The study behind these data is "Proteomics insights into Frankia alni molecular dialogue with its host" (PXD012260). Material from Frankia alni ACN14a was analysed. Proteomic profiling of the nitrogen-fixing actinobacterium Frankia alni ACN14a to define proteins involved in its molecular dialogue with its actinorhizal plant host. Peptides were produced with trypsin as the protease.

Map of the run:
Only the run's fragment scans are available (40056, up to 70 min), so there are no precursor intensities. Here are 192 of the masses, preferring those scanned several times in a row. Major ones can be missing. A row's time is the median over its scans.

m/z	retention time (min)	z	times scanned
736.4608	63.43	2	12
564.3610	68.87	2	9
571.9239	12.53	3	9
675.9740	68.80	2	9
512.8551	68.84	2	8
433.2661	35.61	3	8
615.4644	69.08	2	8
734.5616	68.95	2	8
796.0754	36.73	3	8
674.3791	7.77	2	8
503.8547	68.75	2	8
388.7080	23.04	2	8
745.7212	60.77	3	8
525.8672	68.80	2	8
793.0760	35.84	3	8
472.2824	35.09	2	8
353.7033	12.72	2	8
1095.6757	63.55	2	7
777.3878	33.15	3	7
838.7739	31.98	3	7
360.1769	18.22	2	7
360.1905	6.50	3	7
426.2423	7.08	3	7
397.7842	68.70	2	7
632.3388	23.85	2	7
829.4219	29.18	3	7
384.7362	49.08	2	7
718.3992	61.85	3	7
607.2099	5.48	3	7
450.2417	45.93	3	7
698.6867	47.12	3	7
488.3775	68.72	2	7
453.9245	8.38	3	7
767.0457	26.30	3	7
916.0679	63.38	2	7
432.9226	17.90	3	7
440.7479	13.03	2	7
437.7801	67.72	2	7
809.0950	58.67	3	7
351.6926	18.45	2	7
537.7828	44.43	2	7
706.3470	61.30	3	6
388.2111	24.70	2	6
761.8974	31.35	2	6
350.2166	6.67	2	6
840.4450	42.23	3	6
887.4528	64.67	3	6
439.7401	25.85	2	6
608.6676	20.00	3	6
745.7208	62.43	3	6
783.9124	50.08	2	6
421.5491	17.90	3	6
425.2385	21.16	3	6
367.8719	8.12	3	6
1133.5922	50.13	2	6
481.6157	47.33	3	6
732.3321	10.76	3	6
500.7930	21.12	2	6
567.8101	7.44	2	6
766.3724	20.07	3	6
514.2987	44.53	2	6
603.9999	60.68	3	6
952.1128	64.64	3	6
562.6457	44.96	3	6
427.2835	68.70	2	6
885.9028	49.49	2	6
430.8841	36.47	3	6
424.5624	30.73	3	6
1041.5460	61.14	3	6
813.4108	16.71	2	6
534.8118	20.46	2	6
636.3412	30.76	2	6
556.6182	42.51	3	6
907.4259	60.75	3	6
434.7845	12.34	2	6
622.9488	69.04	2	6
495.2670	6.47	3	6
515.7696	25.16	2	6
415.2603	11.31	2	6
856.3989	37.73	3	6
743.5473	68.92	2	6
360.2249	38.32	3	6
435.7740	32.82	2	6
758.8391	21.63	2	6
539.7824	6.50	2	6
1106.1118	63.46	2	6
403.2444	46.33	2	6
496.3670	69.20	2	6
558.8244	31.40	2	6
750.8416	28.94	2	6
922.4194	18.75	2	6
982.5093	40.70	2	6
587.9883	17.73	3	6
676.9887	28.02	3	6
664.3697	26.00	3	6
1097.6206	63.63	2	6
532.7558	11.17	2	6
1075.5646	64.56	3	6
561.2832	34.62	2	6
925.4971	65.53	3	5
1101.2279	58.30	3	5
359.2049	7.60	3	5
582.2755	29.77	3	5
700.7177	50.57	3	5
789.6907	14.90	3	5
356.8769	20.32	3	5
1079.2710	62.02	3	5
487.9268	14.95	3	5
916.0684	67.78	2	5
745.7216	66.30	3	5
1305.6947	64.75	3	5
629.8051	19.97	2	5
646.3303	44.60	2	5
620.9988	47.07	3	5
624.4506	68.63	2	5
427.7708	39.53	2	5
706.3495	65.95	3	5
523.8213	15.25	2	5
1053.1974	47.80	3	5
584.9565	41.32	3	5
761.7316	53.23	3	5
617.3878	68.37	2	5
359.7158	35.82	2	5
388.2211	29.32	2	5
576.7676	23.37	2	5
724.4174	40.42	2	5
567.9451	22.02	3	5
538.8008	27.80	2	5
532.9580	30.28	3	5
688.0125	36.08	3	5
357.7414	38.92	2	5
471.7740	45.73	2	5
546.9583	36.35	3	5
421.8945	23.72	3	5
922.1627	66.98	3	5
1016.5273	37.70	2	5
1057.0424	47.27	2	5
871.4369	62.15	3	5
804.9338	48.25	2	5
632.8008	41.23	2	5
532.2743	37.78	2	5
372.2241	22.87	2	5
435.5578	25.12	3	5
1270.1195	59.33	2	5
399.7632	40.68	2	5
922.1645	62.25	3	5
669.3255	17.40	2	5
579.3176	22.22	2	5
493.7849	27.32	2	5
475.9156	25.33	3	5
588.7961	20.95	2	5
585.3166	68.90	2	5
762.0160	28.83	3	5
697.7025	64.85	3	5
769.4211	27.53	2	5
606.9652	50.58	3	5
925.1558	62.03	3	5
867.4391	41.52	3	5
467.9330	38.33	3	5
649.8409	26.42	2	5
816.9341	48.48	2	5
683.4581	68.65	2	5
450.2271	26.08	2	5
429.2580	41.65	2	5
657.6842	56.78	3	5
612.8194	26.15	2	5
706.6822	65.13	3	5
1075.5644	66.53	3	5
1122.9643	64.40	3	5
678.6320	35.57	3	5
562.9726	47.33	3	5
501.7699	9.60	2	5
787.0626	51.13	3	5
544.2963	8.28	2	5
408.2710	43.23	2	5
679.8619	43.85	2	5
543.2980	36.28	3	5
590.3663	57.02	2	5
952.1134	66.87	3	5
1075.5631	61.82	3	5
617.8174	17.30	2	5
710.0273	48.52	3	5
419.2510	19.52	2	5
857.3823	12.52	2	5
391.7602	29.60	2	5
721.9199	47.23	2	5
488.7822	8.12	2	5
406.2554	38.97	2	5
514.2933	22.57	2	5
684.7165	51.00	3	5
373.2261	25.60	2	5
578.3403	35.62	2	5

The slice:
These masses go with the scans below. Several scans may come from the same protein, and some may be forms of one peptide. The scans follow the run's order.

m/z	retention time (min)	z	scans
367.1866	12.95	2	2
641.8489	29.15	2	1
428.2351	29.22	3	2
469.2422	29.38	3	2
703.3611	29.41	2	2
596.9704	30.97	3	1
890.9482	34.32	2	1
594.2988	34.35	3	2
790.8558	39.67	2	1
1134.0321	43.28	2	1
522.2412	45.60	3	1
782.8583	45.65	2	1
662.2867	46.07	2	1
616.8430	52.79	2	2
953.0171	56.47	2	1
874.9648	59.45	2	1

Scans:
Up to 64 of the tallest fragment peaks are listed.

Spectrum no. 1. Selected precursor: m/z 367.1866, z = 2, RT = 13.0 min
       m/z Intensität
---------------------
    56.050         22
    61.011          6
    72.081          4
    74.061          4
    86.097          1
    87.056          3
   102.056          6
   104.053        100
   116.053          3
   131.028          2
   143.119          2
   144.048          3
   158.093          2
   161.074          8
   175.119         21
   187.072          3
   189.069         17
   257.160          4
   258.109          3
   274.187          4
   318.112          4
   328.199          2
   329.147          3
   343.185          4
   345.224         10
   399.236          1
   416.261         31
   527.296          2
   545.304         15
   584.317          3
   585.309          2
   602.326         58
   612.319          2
Matched peaks: y1 +R (175.119); y2 +V (274.187); y3 +A (345.224); y4 +A (416.261); y5 +E (545.304); y6 +G (602.326); b2 +MG (189.069); b3 +E (318.112); y1-NH3 (158.093); y2-NH3 (257.160); y3-NH3 (328.199); y4-NH3 (399.236); y5-H2O (527.296); y6-H2O (584.317); a2 (161.074); GE internal (187.072); GEA internal (258.109); GEAA internal (329.147); imm. V (72.081); imm. E (102.056); imm. M (104.053)
Likeliest peptide: MGEAAVR - 99%
From: succinate dehydrogenase (sdhA, Q0RE27)

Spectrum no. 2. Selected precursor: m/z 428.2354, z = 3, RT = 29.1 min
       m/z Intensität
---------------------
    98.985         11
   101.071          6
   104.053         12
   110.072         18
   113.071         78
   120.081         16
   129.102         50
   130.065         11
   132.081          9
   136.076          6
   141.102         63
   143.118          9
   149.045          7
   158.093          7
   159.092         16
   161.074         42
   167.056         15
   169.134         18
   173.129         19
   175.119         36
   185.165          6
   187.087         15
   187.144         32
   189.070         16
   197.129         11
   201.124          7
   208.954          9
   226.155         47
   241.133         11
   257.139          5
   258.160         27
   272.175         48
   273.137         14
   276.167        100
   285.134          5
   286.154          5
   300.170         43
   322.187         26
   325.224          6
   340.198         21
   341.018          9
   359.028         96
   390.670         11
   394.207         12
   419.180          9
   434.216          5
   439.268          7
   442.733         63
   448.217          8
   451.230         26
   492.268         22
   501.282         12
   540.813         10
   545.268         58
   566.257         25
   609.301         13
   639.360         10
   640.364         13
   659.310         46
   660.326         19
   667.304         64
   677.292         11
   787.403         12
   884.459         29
Matched peaks: y1 +R (175.119); y2 +T (276.167); y4 +GD (448.217); y5 +P (545.268); y5²⁺ (273.137); y6 +N (659.310); y7 +K (787.403); y7²⁺ (394.207); y8 +P (884.459); y8²⁺ (442.733); y9²⁺ +V (492.268); b2 +IW (300.170); y1-NH3 (158.093); y8-NH3²⁺ (434.216); a2 (272.175); VPK internal (325.224); PKN internal (340.198); VPKN internal (439.268); PKNPGD internal (609.301); imm. W (159.092)
Likeliest peptide: IWVPKNPGDTR - 99%
From: succinate dehydrogenase (sdhA, Q0RE27)

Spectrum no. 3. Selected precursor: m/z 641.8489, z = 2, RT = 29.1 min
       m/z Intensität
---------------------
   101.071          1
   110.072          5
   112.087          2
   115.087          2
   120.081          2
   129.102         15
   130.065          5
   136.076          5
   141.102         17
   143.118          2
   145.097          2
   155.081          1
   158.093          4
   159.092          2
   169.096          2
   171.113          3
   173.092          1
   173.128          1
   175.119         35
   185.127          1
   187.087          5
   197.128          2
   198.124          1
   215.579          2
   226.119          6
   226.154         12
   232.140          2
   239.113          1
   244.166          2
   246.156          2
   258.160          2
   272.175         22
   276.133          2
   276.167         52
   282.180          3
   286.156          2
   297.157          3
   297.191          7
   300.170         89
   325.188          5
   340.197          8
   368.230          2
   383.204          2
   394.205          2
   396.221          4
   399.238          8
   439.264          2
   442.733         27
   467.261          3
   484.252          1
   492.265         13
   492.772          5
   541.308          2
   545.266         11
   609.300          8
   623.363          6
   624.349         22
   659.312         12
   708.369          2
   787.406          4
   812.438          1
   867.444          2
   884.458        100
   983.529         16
Same neutral mass as scan 2, at another charge and at about the same time. The peaks in common include scan 2's y2, y5, y6, y7, y7²⁺, y8, y8²⁺ and y9²⁺.
Matched peaks: y1 +R (175.119); y2 +T (276.167); y5 +PGD (545.266); y6 +N (659.312); y7 +K (787.406); y7²⁺ (394.205); y8 +P (884.458); y8²⁺ (442.733); y9 +V (983.529); y9²⁺ (492.265); b2 +IW (300.170); b3 +V (399.238); y1-NH3 (158.093); y2-H2O (258.160); a2 (272.175); PG internal (155.081); VP internal (197.128); PK internal (226.154); WV internal (286.156); PKN internal (340.197); VPKN internal (439.264); PKNPGD internal (609.300); imm. R-NH3 (112.087); imm. W (159.092)
Likeliest peptide: IWVPKNPGDTR - 99%
From: succinate dehydrogenase (sdhA, Q0RE27)

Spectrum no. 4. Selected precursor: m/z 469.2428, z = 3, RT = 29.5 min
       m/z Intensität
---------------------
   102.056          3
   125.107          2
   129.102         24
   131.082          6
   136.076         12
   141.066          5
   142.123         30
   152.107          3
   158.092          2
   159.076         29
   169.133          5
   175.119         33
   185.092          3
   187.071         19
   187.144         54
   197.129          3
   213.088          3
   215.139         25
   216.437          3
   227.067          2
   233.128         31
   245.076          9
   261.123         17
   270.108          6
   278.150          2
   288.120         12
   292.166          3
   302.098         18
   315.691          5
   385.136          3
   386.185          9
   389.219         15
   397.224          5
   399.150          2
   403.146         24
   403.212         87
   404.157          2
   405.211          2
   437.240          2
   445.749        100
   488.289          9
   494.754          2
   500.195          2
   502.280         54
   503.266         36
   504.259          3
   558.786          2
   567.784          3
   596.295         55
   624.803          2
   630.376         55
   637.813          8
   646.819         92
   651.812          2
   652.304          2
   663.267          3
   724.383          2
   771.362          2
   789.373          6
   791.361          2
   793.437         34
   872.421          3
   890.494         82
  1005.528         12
Matched peaks: y1 +R (175.119); y3 +PM (403.212); y4 +V (502.280); y5 +K (630.376); y5²⁺ (315.691); y6 +Y (793.437); y6²⁺ (397.224); y7 +P (890.494); y7²⁺ (445.749); y8 +D (1005.528); y8²⁺ (503.266); y9²⁺ +E (567.784); y10²⁺ +G (596.295); y11²⁺ +T (646.819); b2 +IT (215.139); y1-NH3 (158.092); y3-NH3 (386.185); y7-NH3²⁺ (437.240); y8-NH3²⁺ (494.754); y11-H2O²⁺ (637.813); b2-H2O (197.129); a2 (187.144); TG-CO internal (131.082); TG-H2O internal (141.066); TG internal (159.076); DP-CO internal (185.092); GE internal (187.071); DP internal (213.088); ED-H2O internal (227.067); PY-CO internal (233.128); ED internal (245.076); PY internal (261.123); TGE-H2O internal (270.108); TGE internal (288.120); YK internal (292.166); GED internal (302.098); PYK internal (389.219); GEDP internal (399.150); TGED internal (403.146); PYKV internal (488.289); imm. E (102.056); imm. Y (136.076)
Likeliest peptide: ITGEDPYKVPMR - 99%
From: succinate dehydrogenase (sdhA, Q0RE27)

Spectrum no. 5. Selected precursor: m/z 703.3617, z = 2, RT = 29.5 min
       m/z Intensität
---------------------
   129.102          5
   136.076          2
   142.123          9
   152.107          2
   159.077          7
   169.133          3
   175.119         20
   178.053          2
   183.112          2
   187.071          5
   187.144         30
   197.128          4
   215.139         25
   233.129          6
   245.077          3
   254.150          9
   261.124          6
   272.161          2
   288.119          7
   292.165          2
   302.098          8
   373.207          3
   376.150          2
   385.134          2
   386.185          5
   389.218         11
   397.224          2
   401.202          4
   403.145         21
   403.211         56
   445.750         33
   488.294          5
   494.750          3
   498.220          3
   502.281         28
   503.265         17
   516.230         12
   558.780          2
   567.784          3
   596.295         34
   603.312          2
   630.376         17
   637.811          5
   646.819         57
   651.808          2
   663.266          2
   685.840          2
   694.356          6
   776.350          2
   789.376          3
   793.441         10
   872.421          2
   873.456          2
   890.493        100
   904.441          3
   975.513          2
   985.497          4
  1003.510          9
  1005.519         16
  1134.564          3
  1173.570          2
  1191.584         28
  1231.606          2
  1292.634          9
Same neutral mass as scan 4, in a different charge state and at about the same time. The peaks in common include that scan's y6²⁺, y7, y7²⁺, y8, y8²⁺, y9²⁺, y10²⁺ and y11²⁺.
Matched peaks: y1 +R (175.119); y3 +PM (403.211); y4 +V (502.281); y5 +K (630.376); y6 +Y (793.441); y6²⁺ (397.224); y7 +P (890.493); y7²⁺ (445.750); y8 +D (1005.519); y8²⁺ (503.265); y9 +E (1134.564); y9²⁺ (567.784); y10 +G (1191.584); y10²⁺ (596.295); y11 +T (1292.634); y11²⁺ (646.819); b2 +IT (215.139); b3 +G (272.161); b4 +E (401.202); b5 +D (516.230); b7 +PY (776.350); b8 +K (904.441); b9 +V (1003.510); b11 +PM (1231.606); y3-NH3 (386.185); y8-NH3²⁺ (494.750); y9-H2O²⁺ (558.780); y10-H2O (1173.570); y11-H2O²⁺ (637.811); b2-H2O (197.128); b3-H2O (254.150); b5-H2O (498.220); b9-H2O (985.497); a2 (187.144); a4 (373.207); a9 (975.513); p-H2O²⁺ (694.356); TG internal (159.077); GE internal (187.071); PY-CO internal (233.129); ED internal (245.077); PY internal (261.124); TGE internal (288.119); YK internal (292.165); GED internal (302.098); DPY internal (376.150); PYK internal (389.218); TGED internal (403.145); imm. Y (136.076)
Likeliest peptide: ITGEDPYKVPMR - 99%
From: succinate dehydrogenase (sdhA, Q0RE27)

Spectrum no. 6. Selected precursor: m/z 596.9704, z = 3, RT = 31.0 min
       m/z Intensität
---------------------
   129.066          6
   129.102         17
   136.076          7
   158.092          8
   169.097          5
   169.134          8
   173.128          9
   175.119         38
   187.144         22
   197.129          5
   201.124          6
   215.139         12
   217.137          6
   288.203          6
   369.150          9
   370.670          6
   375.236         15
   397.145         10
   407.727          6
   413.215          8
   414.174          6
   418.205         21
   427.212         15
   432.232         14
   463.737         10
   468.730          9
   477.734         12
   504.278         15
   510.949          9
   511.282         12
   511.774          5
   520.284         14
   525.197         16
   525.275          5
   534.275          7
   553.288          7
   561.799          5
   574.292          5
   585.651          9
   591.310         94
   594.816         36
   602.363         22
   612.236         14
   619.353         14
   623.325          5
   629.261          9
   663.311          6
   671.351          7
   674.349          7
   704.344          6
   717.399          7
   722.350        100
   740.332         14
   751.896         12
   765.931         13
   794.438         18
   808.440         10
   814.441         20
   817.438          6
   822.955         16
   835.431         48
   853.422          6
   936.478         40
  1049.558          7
Matched peaks: y1 +R (175.119); y2 +L (288.203); y3 +S (375.236); y4 +E (504.278); y5 +S (591.310); y6 +M (722.350); y7 +L (835.431); y8 +T (936.478); y9 +L (1049.558); b4 (397.145); b5 +Q (525.197); b6 +S (612.236); b7 +K (740.332); b7²⁺ (370.670); b8 +L (853.422); b8²⁺ (427.212); b9²⁺ +T (477.734); b10²⁺ +L (534.275); y1-NH3 (158.092); y6-H2O (704.344); b8-H2O²⁺ (418.205); b9-H2O²⁺ (468.730); b10-H2O²⁺ (525.275); a4 (369.150); SL-CO internal (173.128); LT-CO internal (187.144); LT-H2O internal (197.129); SL internal (201.124); LT internal (215.139)
Likeliest peptide: SGDHQSKLTLMSESLR - 99%
From: succinate dehydrogenase (sdhA, Q0RE27)

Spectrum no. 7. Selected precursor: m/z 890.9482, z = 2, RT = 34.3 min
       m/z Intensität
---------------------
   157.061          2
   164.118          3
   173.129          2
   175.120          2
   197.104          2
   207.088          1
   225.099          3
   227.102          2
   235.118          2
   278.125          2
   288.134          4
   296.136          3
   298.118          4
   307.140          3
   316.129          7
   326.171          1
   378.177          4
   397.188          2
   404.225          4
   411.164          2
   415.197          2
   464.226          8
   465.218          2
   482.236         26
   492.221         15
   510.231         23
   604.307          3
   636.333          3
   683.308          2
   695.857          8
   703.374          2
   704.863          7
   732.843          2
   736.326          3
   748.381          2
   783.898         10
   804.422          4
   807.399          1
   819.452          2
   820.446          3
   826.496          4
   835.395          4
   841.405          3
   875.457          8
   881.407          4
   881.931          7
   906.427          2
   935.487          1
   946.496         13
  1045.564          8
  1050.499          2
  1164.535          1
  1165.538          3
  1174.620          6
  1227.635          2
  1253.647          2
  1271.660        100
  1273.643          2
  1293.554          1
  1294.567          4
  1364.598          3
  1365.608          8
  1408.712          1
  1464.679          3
Matched peaks: y1 +R (175.120); y4 +ATG (404.225); y6 +AE (604.307); y7 +V (703.374); y8 +T (804.422); y9 +A (875.457); y10 +A (946.496); y11 +V (1045.564); y13 +PE (1271.660); y13²⁺ (636.333); y14 +H (1408.712); y14²⁺ (704.863); y15²⁺ +S (748.381); y16²⁺ +A (783.898); y17²⁺ +D (841.405); b5 (510.231); b7 +PE (736.326); b8 +V (835.395); b9 +A (906.427); y13-H2O (1253.647); y14-H2O²⁺ (695.857); b5-H2O (492.221); a5 (482.236); a8 (807.399); SH-CO internal (197.104); SH-H2O internal (207.088); SH internal (225.099); PE internal (227.102); HP internal (235.118); ASH-H2O internal (278.125); ASH internal (296.136); PEV internal (326.171); DASH internal (411.164)
Likeliest peptide: VDASHPEVAATVAEATGR - 99%
From: succinate dehydrogenase (sdhA, Q0RE27)

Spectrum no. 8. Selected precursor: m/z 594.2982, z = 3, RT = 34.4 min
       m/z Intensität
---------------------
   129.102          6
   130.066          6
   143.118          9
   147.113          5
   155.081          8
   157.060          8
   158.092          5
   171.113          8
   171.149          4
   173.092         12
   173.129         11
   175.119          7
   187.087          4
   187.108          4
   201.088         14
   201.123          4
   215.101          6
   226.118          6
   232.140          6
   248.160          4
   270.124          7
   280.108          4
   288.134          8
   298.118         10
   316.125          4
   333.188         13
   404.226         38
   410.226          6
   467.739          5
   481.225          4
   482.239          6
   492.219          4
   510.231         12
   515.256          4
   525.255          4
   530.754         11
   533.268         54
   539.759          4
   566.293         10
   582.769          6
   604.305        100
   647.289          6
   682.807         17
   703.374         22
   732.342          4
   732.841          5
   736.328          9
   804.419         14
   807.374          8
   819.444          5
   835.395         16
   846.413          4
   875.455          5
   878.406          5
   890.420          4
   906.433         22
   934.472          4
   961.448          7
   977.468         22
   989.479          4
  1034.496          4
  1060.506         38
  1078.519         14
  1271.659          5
The same neutral mass as scan 7, at another charge and at about the same time. Shared peaks include scan 7's b9, y1, y4, y6, y7, y8, y9 and y13.
Matched peaks: y1 +R (175.119); y2 +G (232.140); y3 +T (333.188); y4 +A (404.226); y5 +E (533.268); y6 +A (604.305); y7 +V (703.374); y8 +T (804.419); y9 +A (875.455); y13 (1271.659); b2 +VD (215.101); b5 +ASH (510.231); b7 +PE (736.328); b8 +V (835.395); b9 +A (906.433); b10 +A (977.468); b11 +T (1078.519); b11²⁺ (539.759); y1-NH3 (158.092); y5-H2O (515.256); b5-H2O (492.219); b11-H2O (1060.506); b11-H2O²⁺ (530.754); a2 (187.108); a5 (482.239); VA-CO internal (143.118); AT-H2O internal (155.081); VA internal (171.113); AT internal (173.092); TV-CO internal (173.129); AE internal (201.088); TV internal (201.123)
Likeliest peptide: VDASHPEVAATVAEATGR - 99%
From: succinate dehydrogenase (sdhA, Q0RE27)

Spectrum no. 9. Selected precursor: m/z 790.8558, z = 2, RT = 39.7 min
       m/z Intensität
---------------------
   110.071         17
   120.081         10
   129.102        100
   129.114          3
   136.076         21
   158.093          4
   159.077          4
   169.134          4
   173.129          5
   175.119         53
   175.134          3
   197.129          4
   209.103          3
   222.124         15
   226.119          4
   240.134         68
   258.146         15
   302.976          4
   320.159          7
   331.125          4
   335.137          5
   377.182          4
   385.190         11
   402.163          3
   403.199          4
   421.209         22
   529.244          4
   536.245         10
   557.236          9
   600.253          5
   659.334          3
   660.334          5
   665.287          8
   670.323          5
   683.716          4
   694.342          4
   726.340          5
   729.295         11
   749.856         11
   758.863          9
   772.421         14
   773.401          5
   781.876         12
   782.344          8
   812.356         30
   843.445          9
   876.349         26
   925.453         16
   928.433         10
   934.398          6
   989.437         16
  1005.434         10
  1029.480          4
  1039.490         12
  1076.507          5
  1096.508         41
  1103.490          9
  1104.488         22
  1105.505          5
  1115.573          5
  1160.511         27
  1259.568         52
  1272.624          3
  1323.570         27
Matched peaks: y1 +R (175.119); y4 +M[Oxidation]YD (600.253); y5 +E (729.295); y6 +F (876.349); y7 +L (989.437); y8 +N (1103.490); y9 +G (1160.511); y10 +Y (1323.570); y11²⁺ +K (726.340); b2 +EK (258.146); b3 +Y (421.209); y1-NH3 (158.093); y4-CH4SO (536.245); y5-CH4SO (665.287); y6-CH4SO (812.356); y8-CH4SO (1039.490); y9-CH4SO (1096.508); y10-CH4SO (1259.568); y11-CH4SO²⁺ (694.342); b2-H2O (240.134); b3-H2O (403.199); p-CH4SO²⁺ (758.863); p-NH3²⁺ (782.344); YGN internal (335.137); imm. F (120.081); imm. R (129.114); imm. Y (136.076)
Likeliest peptide: EKYGNLFEM[Oxidation]YDR - 99%
From: succinate dehydrogenase (sdhA, Q0RE27)

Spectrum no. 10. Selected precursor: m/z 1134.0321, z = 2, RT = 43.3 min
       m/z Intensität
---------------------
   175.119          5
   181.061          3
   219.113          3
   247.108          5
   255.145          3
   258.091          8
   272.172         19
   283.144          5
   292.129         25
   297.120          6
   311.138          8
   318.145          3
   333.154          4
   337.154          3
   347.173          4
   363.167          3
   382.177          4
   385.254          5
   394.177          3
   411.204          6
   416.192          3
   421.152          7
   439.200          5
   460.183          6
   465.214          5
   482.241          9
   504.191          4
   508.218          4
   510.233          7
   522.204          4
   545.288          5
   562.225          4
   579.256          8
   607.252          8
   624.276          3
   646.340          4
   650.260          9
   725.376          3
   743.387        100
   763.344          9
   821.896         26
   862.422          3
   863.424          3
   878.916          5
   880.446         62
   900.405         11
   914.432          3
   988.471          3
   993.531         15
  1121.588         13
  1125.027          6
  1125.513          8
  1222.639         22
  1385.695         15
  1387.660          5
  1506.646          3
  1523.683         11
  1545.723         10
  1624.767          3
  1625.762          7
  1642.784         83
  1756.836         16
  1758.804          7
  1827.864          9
Matched peaks: y1 +R (175.119); y2 +P (272.172); y3 +I (385.254); y4 +C[Carbamidomethyl] (545.288); y5 +T (646.340); y6 +P (743.387); y7 +H (880.446); y8 +I (993.531); y9 +Q (1121.588); y10 +T (1222.639); y11 +Y (1385.695); y12 +C[Carbamidomethyl] (1545.723); y13 +P (1642.784); y13²⁺ (821.896); y14 +N (1756.836); y14²⁺ (878.916); y15 +A (1827.864); y15²⁺ (914.432); b3 +GAY (292.129); b4 +F (439.200); b5 +A (510.233); b6 +N (624.276); b13 (1523.683); y2-NH3 (255.145); y6-H2O (725.376); y7-NH3 (863.424); y13-H2O (1624.767); y13-NH3 (1625.762); b6-NH3 (607.252); b13-NH3 (1506.646); a4 (411.204); a5 (482.241); p-NH3²⁺ (1125.027); FA internal (219.113); PC[Carbamidomethyl] internal (258.091); YF-CO internal (283.144); YF internal (311.138); FAN internal (333.154); AYF internal (382.177); PC[Carbamidomethyl]Y internal (421.152); PC[Carbamidomethyl]YT internal (522.204); PC[Carbamidomethyl]YTQ internal (650.260); PC[Carbamidomethyl]YTQI internal (763.344)
Likeliest peptide: GAYFANPC[Carbamidomethyl]YTQIHPTC[Carbamidomethyl]IPR via the M+1 peak - 99%
From: succinate dehydrogenase (sdhA, Q0RE27)

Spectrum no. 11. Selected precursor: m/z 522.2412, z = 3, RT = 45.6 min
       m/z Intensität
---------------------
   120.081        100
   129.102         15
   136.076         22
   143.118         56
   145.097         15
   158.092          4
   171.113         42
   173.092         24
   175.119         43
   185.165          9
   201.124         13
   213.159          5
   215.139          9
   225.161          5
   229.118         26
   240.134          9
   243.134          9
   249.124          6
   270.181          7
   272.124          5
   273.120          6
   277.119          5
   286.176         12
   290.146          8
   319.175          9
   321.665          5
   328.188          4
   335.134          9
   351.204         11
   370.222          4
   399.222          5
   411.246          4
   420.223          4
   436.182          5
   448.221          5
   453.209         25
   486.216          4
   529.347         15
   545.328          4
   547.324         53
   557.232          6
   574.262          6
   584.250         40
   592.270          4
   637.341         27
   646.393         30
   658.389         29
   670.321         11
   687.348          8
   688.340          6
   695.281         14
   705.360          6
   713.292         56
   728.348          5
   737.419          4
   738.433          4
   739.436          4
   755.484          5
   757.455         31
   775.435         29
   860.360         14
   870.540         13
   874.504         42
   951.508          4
Compared with scan 9, the neutral mass is about 16.00 Da lighter. Recurring here: that scan's y1. Shifted by that mass: that scan's y4 to 584.250, y5 to 713.292, y6 to 860.360.
Matched peaks: y1 +R (175.119); y2 +D (290.146); y3 +Y (453.209); y4 +M (584.250); y5 +E (713.292); y6 +F (860.360); b5 (592.270); b6 +L (705.360); y1-NH3 (158.092); y2-NH3 (273.120); y3-NH3 (436.182); y5-H2O (695.281); b2-H2O (240.134); b5-H2O (574.262); b6-H2O (687.348); YGN internal (335.134); YGNL internal (448.221); imm. F (120.081); imm. Y (136.076)
Likeliest peptide: EKYGNLFEMYDR - 99%
From: succinate dehydrogenase (sdhA, Q0RE27)
Probably mixed in: AVVEVPVGFK, charge 2, m/z 522.81; its peaks: b2 (171.113); b3 (270.181); y3 (351.204); b4 (399.222); y5 (547.324); y6 (646.393); y7 (775.435); y8 (874.504)

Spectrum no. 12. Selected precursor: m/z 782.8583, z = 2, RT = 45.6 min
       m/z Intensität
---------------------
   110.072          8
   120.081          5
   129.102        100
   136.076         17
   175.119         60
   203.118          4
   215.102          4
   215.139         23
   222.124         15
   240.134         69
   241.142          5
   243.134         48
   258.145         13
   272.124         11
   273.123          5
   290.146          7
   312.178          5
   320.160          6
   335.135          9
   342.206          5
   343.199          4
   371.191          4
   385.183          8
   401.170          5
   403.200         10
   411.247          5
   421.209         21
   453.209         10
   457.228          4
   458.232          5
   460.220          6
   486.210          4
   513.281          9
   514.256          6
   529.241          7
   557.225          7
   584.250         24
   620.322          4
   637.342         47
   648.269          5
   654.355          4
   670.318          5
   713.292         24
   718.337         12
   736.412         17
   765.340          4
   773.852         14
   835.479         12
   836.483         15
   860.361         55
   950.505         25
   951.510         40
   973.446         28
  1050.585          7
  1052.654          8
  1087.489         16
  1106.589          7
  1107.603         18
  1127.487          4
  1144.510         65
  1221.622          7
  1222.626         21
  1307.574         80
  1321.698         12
Same neutral mass as scan 11, at another charge and at about the same time. The peaks in common include that scan's y1, y2, y3, y4, y5 and y6.
Matched peaks: y1 +R (175.119); y2 +D (290.146); y3 +Y (453.209); y4 +M (584.250); y5 +E (713.292); y6 +F (860.361); y7 +L (973.446); y8 +N (1087.489); y9 +G (1144.510); y10 +Y (1307.574); y11²⁺ +K (718.337); b2 +EK (258.145); b3 +Y (421.209); y2-NH3 (273.123); y9-NH3 (1127.487); b2-H2O (240.134); b3-H2O (403.200); b4-H2O (460.220); p-H2O²⁺ (773.852); YGN internal (335.135); imm. F (120.081); imm. Y (136.076)
Likeliest peptide: EKYGNLFEMYDR - 99%
From: succinate dehydrogenase (sdhA, Q0RE27)
Probably mixed in: IEVDGVDVVPEVHR, charge 2, m/z 781.91; its peaks: b2 (243.134); y2 (312.178); b3 (342.206); y3 (411.247); b4 (457.228); y5 (637.342); y6 (736.412); y7 (835.479); y8 (950.505); y10 (1106.589); y11 (1221.622)

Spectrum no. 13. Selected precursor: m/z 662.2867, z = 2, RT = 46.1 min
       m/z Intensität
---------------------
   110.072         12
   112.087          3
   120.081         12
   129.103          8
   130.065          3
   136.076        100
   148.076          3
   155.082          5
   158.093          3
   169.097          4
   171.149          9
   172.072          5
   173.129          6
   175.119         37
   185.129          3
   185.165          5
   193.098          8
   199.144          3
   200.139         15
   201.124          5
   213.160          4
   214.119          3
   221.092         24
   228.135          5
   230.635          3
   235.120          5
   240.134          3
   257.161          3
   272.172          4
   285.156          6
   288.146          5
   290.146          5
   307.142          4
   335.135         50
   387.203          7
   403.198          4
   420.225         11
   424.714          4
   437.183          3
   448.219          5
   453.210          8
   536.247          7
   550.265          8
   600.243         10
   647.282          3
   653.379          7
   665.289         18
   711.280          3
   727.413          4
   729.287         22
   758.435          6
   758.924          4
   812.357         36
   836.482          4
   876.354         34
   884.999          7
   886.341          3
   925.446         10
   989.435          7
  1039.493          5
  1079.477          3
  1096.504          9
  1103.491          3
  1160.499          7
Compared with scan 9, the neutral mass is about 257.14 Da lighter. The peaks in common include that scan's y1, y4, y5, y6, y7, y8 and y9.
Matched peaks: y1 +R (175.119); y2 +D (290.146); y3 +Y (453.210); y4 +M[Oxidation] (600.243); y5 +E (729.287); y6 +F (876.354); y7 +L (989.435); y8 +N (1103.491); y9 +G (1160.499); b2 +YG (221.092); b3 +N (335.135); b4 +L (448.219); y1-NH3 (158.093); y4-CH4SO (536.247); y5-CH4SO (665.289); y5-H2O (711.280); y6-CH4SO (812.357); y7-CH4SO (925.446); y9-CH4SO (1096.504); a2 (193.098); a3 (307.142); a4 (420.225); GN internal (172.072); NL-CO internal (200.139); NL internal (228.135); GNL internal (285.156); imm. R-NH3 (112.087); imm. F (120.081); imm. Y (136.076)
Likeliest peptide: YGNLFEM[Oxidation]YDR - 99%
From: succinate dehydrogenase (sdhA, Q0RE27)

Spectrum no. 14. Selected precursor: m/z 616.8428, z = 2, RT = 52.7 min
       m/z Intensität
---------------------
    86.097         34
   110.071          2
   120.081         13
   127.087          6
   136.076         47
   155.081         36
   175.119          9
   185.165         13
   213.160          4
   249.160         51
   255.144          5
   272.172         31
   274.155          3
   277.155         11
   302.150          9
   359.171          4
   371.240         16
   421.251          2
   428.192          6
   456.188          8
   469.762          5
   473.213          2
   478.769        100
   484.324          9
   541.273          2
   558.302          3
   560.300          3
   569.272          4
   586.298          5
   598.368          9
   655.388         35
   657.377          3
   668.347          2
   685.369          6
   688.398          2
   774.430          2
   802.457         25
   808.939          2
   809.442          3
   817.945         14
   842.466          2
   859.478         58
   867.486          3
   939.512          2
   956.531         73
Matched peaks: y1 +R (175.119); y2 +P (272.172); y3 +V (371.240); y4 +L (484.324); y5 +N (598.368); y6 +G (655.388); y7 +F (802.457); y8 +G (859.478); y9 +P (956.531); y9²⁺ (478.769); y10²⁺ +Y (560.300); b2 +IY (277.155); y2-NH3 (255.144); y9-NH3 (939.512); a2 (249.160); PG-CO internal (127.087); PG internal (155.081); LV-CO internal (185.165); LV internal (213.160); PGF internal (302.150); PGFG internal (359.171); PGFGN internal (473.213); PGFGNL internal (586.298); imm. L/I (86.097); imm. F (120.081); imm. Y (136.076)
Likeliest peptide: IYPGFGNLVPR - 99%
From: succinate dehydrogenase (sdhA, Q0RE27)

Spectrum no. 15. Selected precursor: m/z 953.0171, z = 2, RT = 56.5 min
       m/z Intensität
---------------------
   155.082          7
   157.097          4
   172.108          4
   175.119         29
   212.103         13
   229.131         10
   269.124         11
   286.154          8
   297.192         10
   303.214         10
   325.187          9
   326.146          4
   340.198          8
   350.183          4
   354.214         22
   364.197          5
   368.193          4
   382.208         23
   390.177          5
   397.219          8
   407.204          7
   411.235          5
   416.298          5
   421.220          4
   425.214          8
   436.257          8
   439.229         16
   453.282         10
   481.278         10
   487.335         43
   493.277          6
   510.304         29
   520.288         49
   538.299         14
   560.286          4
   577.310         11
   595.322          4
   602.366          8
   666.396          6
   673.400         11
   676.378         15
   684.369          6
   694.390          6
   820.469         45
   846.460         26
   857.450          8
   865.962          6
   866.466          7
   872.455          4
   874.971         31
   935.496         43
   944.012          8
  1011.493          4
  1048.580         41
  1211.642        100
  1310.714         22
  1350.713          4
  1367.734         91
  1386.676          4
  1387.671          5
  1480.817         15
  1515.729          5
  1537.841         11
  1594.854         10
Matched peaks: y1 +R (175.119); y2 +K (303.214); y3 +I (416.298); y4 +A (487.335); y5 +D (602.366); y6 +A (673.400); y7 +F (820.469); y8 +D (935.496); y9 +L (1048.580); y10 +Y (1211.642); y11 +V (1310.714); y12 +G (1367.734); y12²⁺ (684.369); y13 +L (1480.817); y14 +G (1537.841); y15 +G (1594.854); y16²⁺ +P (846.460); y17²⁺ +G (874.971); b2 +GV (157.097); b5 +GPG (368.193); b6 +G (425.214); b7 +L (538.299); b8 +G (595.322); b9 +V (694.390); b10 +Y (857.450); b18²⁺ (865.962); y12-NH3 (1350.713); y17-NH3²⁺ (866.466); b5-H2O (350.183); b6-H2O (407.204); b7-H2O (520.288); b8-H2O (577.310); b9-H2O (676.378); a5 (340.198); a6 (397.219); a7 (510.304); a9 (666.396); p-H2O²⁺ (944.012); GP internal (155.082); GPG internal (212.103); GPGG internal (269.124); PGGL internal (325.187); PGGLG internal (382.208); PGGLGV internal (481.278)
Likeliest peptide: GVGPGGLGVYLDFADAIKR - 99%
From: succinate dehydrogenase (sdhA, Q0RE27)

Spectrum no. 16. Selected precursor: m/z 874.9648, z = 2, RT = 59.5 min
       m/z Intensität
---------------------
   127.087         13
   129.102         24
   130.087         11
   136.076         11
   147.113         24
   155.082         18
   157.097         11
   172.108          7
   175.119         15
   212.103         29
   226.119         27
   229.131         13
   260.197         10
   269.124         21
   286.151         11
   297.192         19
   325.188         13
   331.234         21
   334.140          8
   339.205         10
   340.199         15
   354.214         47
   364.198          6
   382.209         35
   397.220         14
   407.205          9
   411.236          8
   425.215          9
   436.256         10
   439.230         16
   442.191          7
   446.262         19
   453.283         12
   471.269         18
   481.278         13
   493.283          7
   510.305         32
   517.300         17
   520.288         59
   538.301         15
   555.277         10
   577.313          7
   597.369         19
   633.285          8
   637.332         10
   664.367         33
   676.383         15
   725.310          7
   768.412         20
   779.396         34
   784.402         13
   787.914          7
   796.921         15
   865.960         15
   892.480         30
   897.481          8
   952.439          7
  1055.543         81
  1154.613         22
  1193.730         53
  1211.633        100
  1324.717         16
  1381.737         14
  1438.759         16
Compared with scan 15, the neutral mass is about 156.10 Da lighter. Shared peaks include that scan's b2, b6 and b7. Moved by the same mass: scan 15's y2 to 147.113 (y1 here), y3 to 260.197 (y2 here), y4 to 331.234 (y3 here), y5 to 446.262 (y4 here), y6 to 517.300 (y5 here).
Matched peaks: y1 +K (147.113); y2 +I (260.197); y3 +A (331.234); y4 +D (446.262); y5 +A (517.300); y6 +F (664.367); y7 +D (779.396); y8 +L (892.480); y9 +Y (1055.543); y10 +V (1154.613); y11 +G (1211.633); y12 +L (1324.717); y13 +G (1381.737); y14 +G (1438.759); y15²⁺ +P (768.412); y16²⁺ +G (796.921); b2 +GV (157.097); b6 (425.215); b7 +L (538.301); y1-NH3 (130.087); y16-H2O²⁺ (787.914); b6-H2O (407.205); b7-H2O (520.288); b8-H2O (577.313); b9-H2O (676.383); a2 (129.102); a6 (397.220); a7 (510.305); p-H2O²⁺ (865.960); GP-CO internal (127.087); GP internal (155.082); GPG internal (212.103); GPGG internal (269.124); PGGL internal (325.188); DFA internal (334.140); PGGLG internal (382.209); PGGLGV internal (481.278); imm. Y (136.076)
Likeliest peptide: GVGPGGLGVYLDFADAIK - 99%
From: succinate dehydrogenase (sdhA, Q0RE27)

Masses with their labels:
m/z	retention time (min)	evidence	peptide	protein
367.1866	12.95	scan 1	MGEAAVR	sdhA
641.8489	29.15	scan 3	IWVPKNPGDTR	sdhA
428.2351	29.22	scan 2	IWVPKNPGDTR	sdhA
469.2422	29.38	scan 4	ITGEDPYKVPMR	sdhA
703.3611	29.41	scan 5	ITGEDPYKVPMR	sdhA
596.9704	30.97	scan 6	SGDHQSKLTLMSESLR	sdhA
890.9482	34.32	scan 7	VDASHPEVAATVAEATGR	sdhA
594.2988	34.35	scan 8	VDASHPEVAATVAEATGR	sdhA
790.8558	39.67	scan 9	EKYGNLFEM[Oxidation]YDR	sdhA
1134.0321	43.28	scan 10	GAYFANPC[Carbamidomethyl]YTQIHPTC[Carbamidomethyl]IPR via the M+1 peak	sdhA
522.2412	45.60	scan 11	EKYGNLFEMYDR	sdhA
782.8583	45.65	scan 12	EKYGNLFEMYDR	sdhA
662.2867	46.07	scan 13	YGNLFEM[Oxidation]YDR	sdhA
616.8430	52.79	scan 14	IYPGFGNLVPR	sdhA
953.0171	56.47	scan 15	GVGPGGLGVYLDFADAIKR	sdhA
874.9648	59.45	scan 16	GVGPGGLGVYLDFADAIK	sdhA

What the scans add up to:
- Scans 1, 2, 3, 4, 5, 6, 7, 8, 9, 10, 11, 12, 13, 14, 15 and 16: 11 peptides of succinate dehydrogenase (sdhA, Q0RE27). These scans cover residues 262-296, 301-311, 328-338, 354-403 and 476-493 of its 645 residues.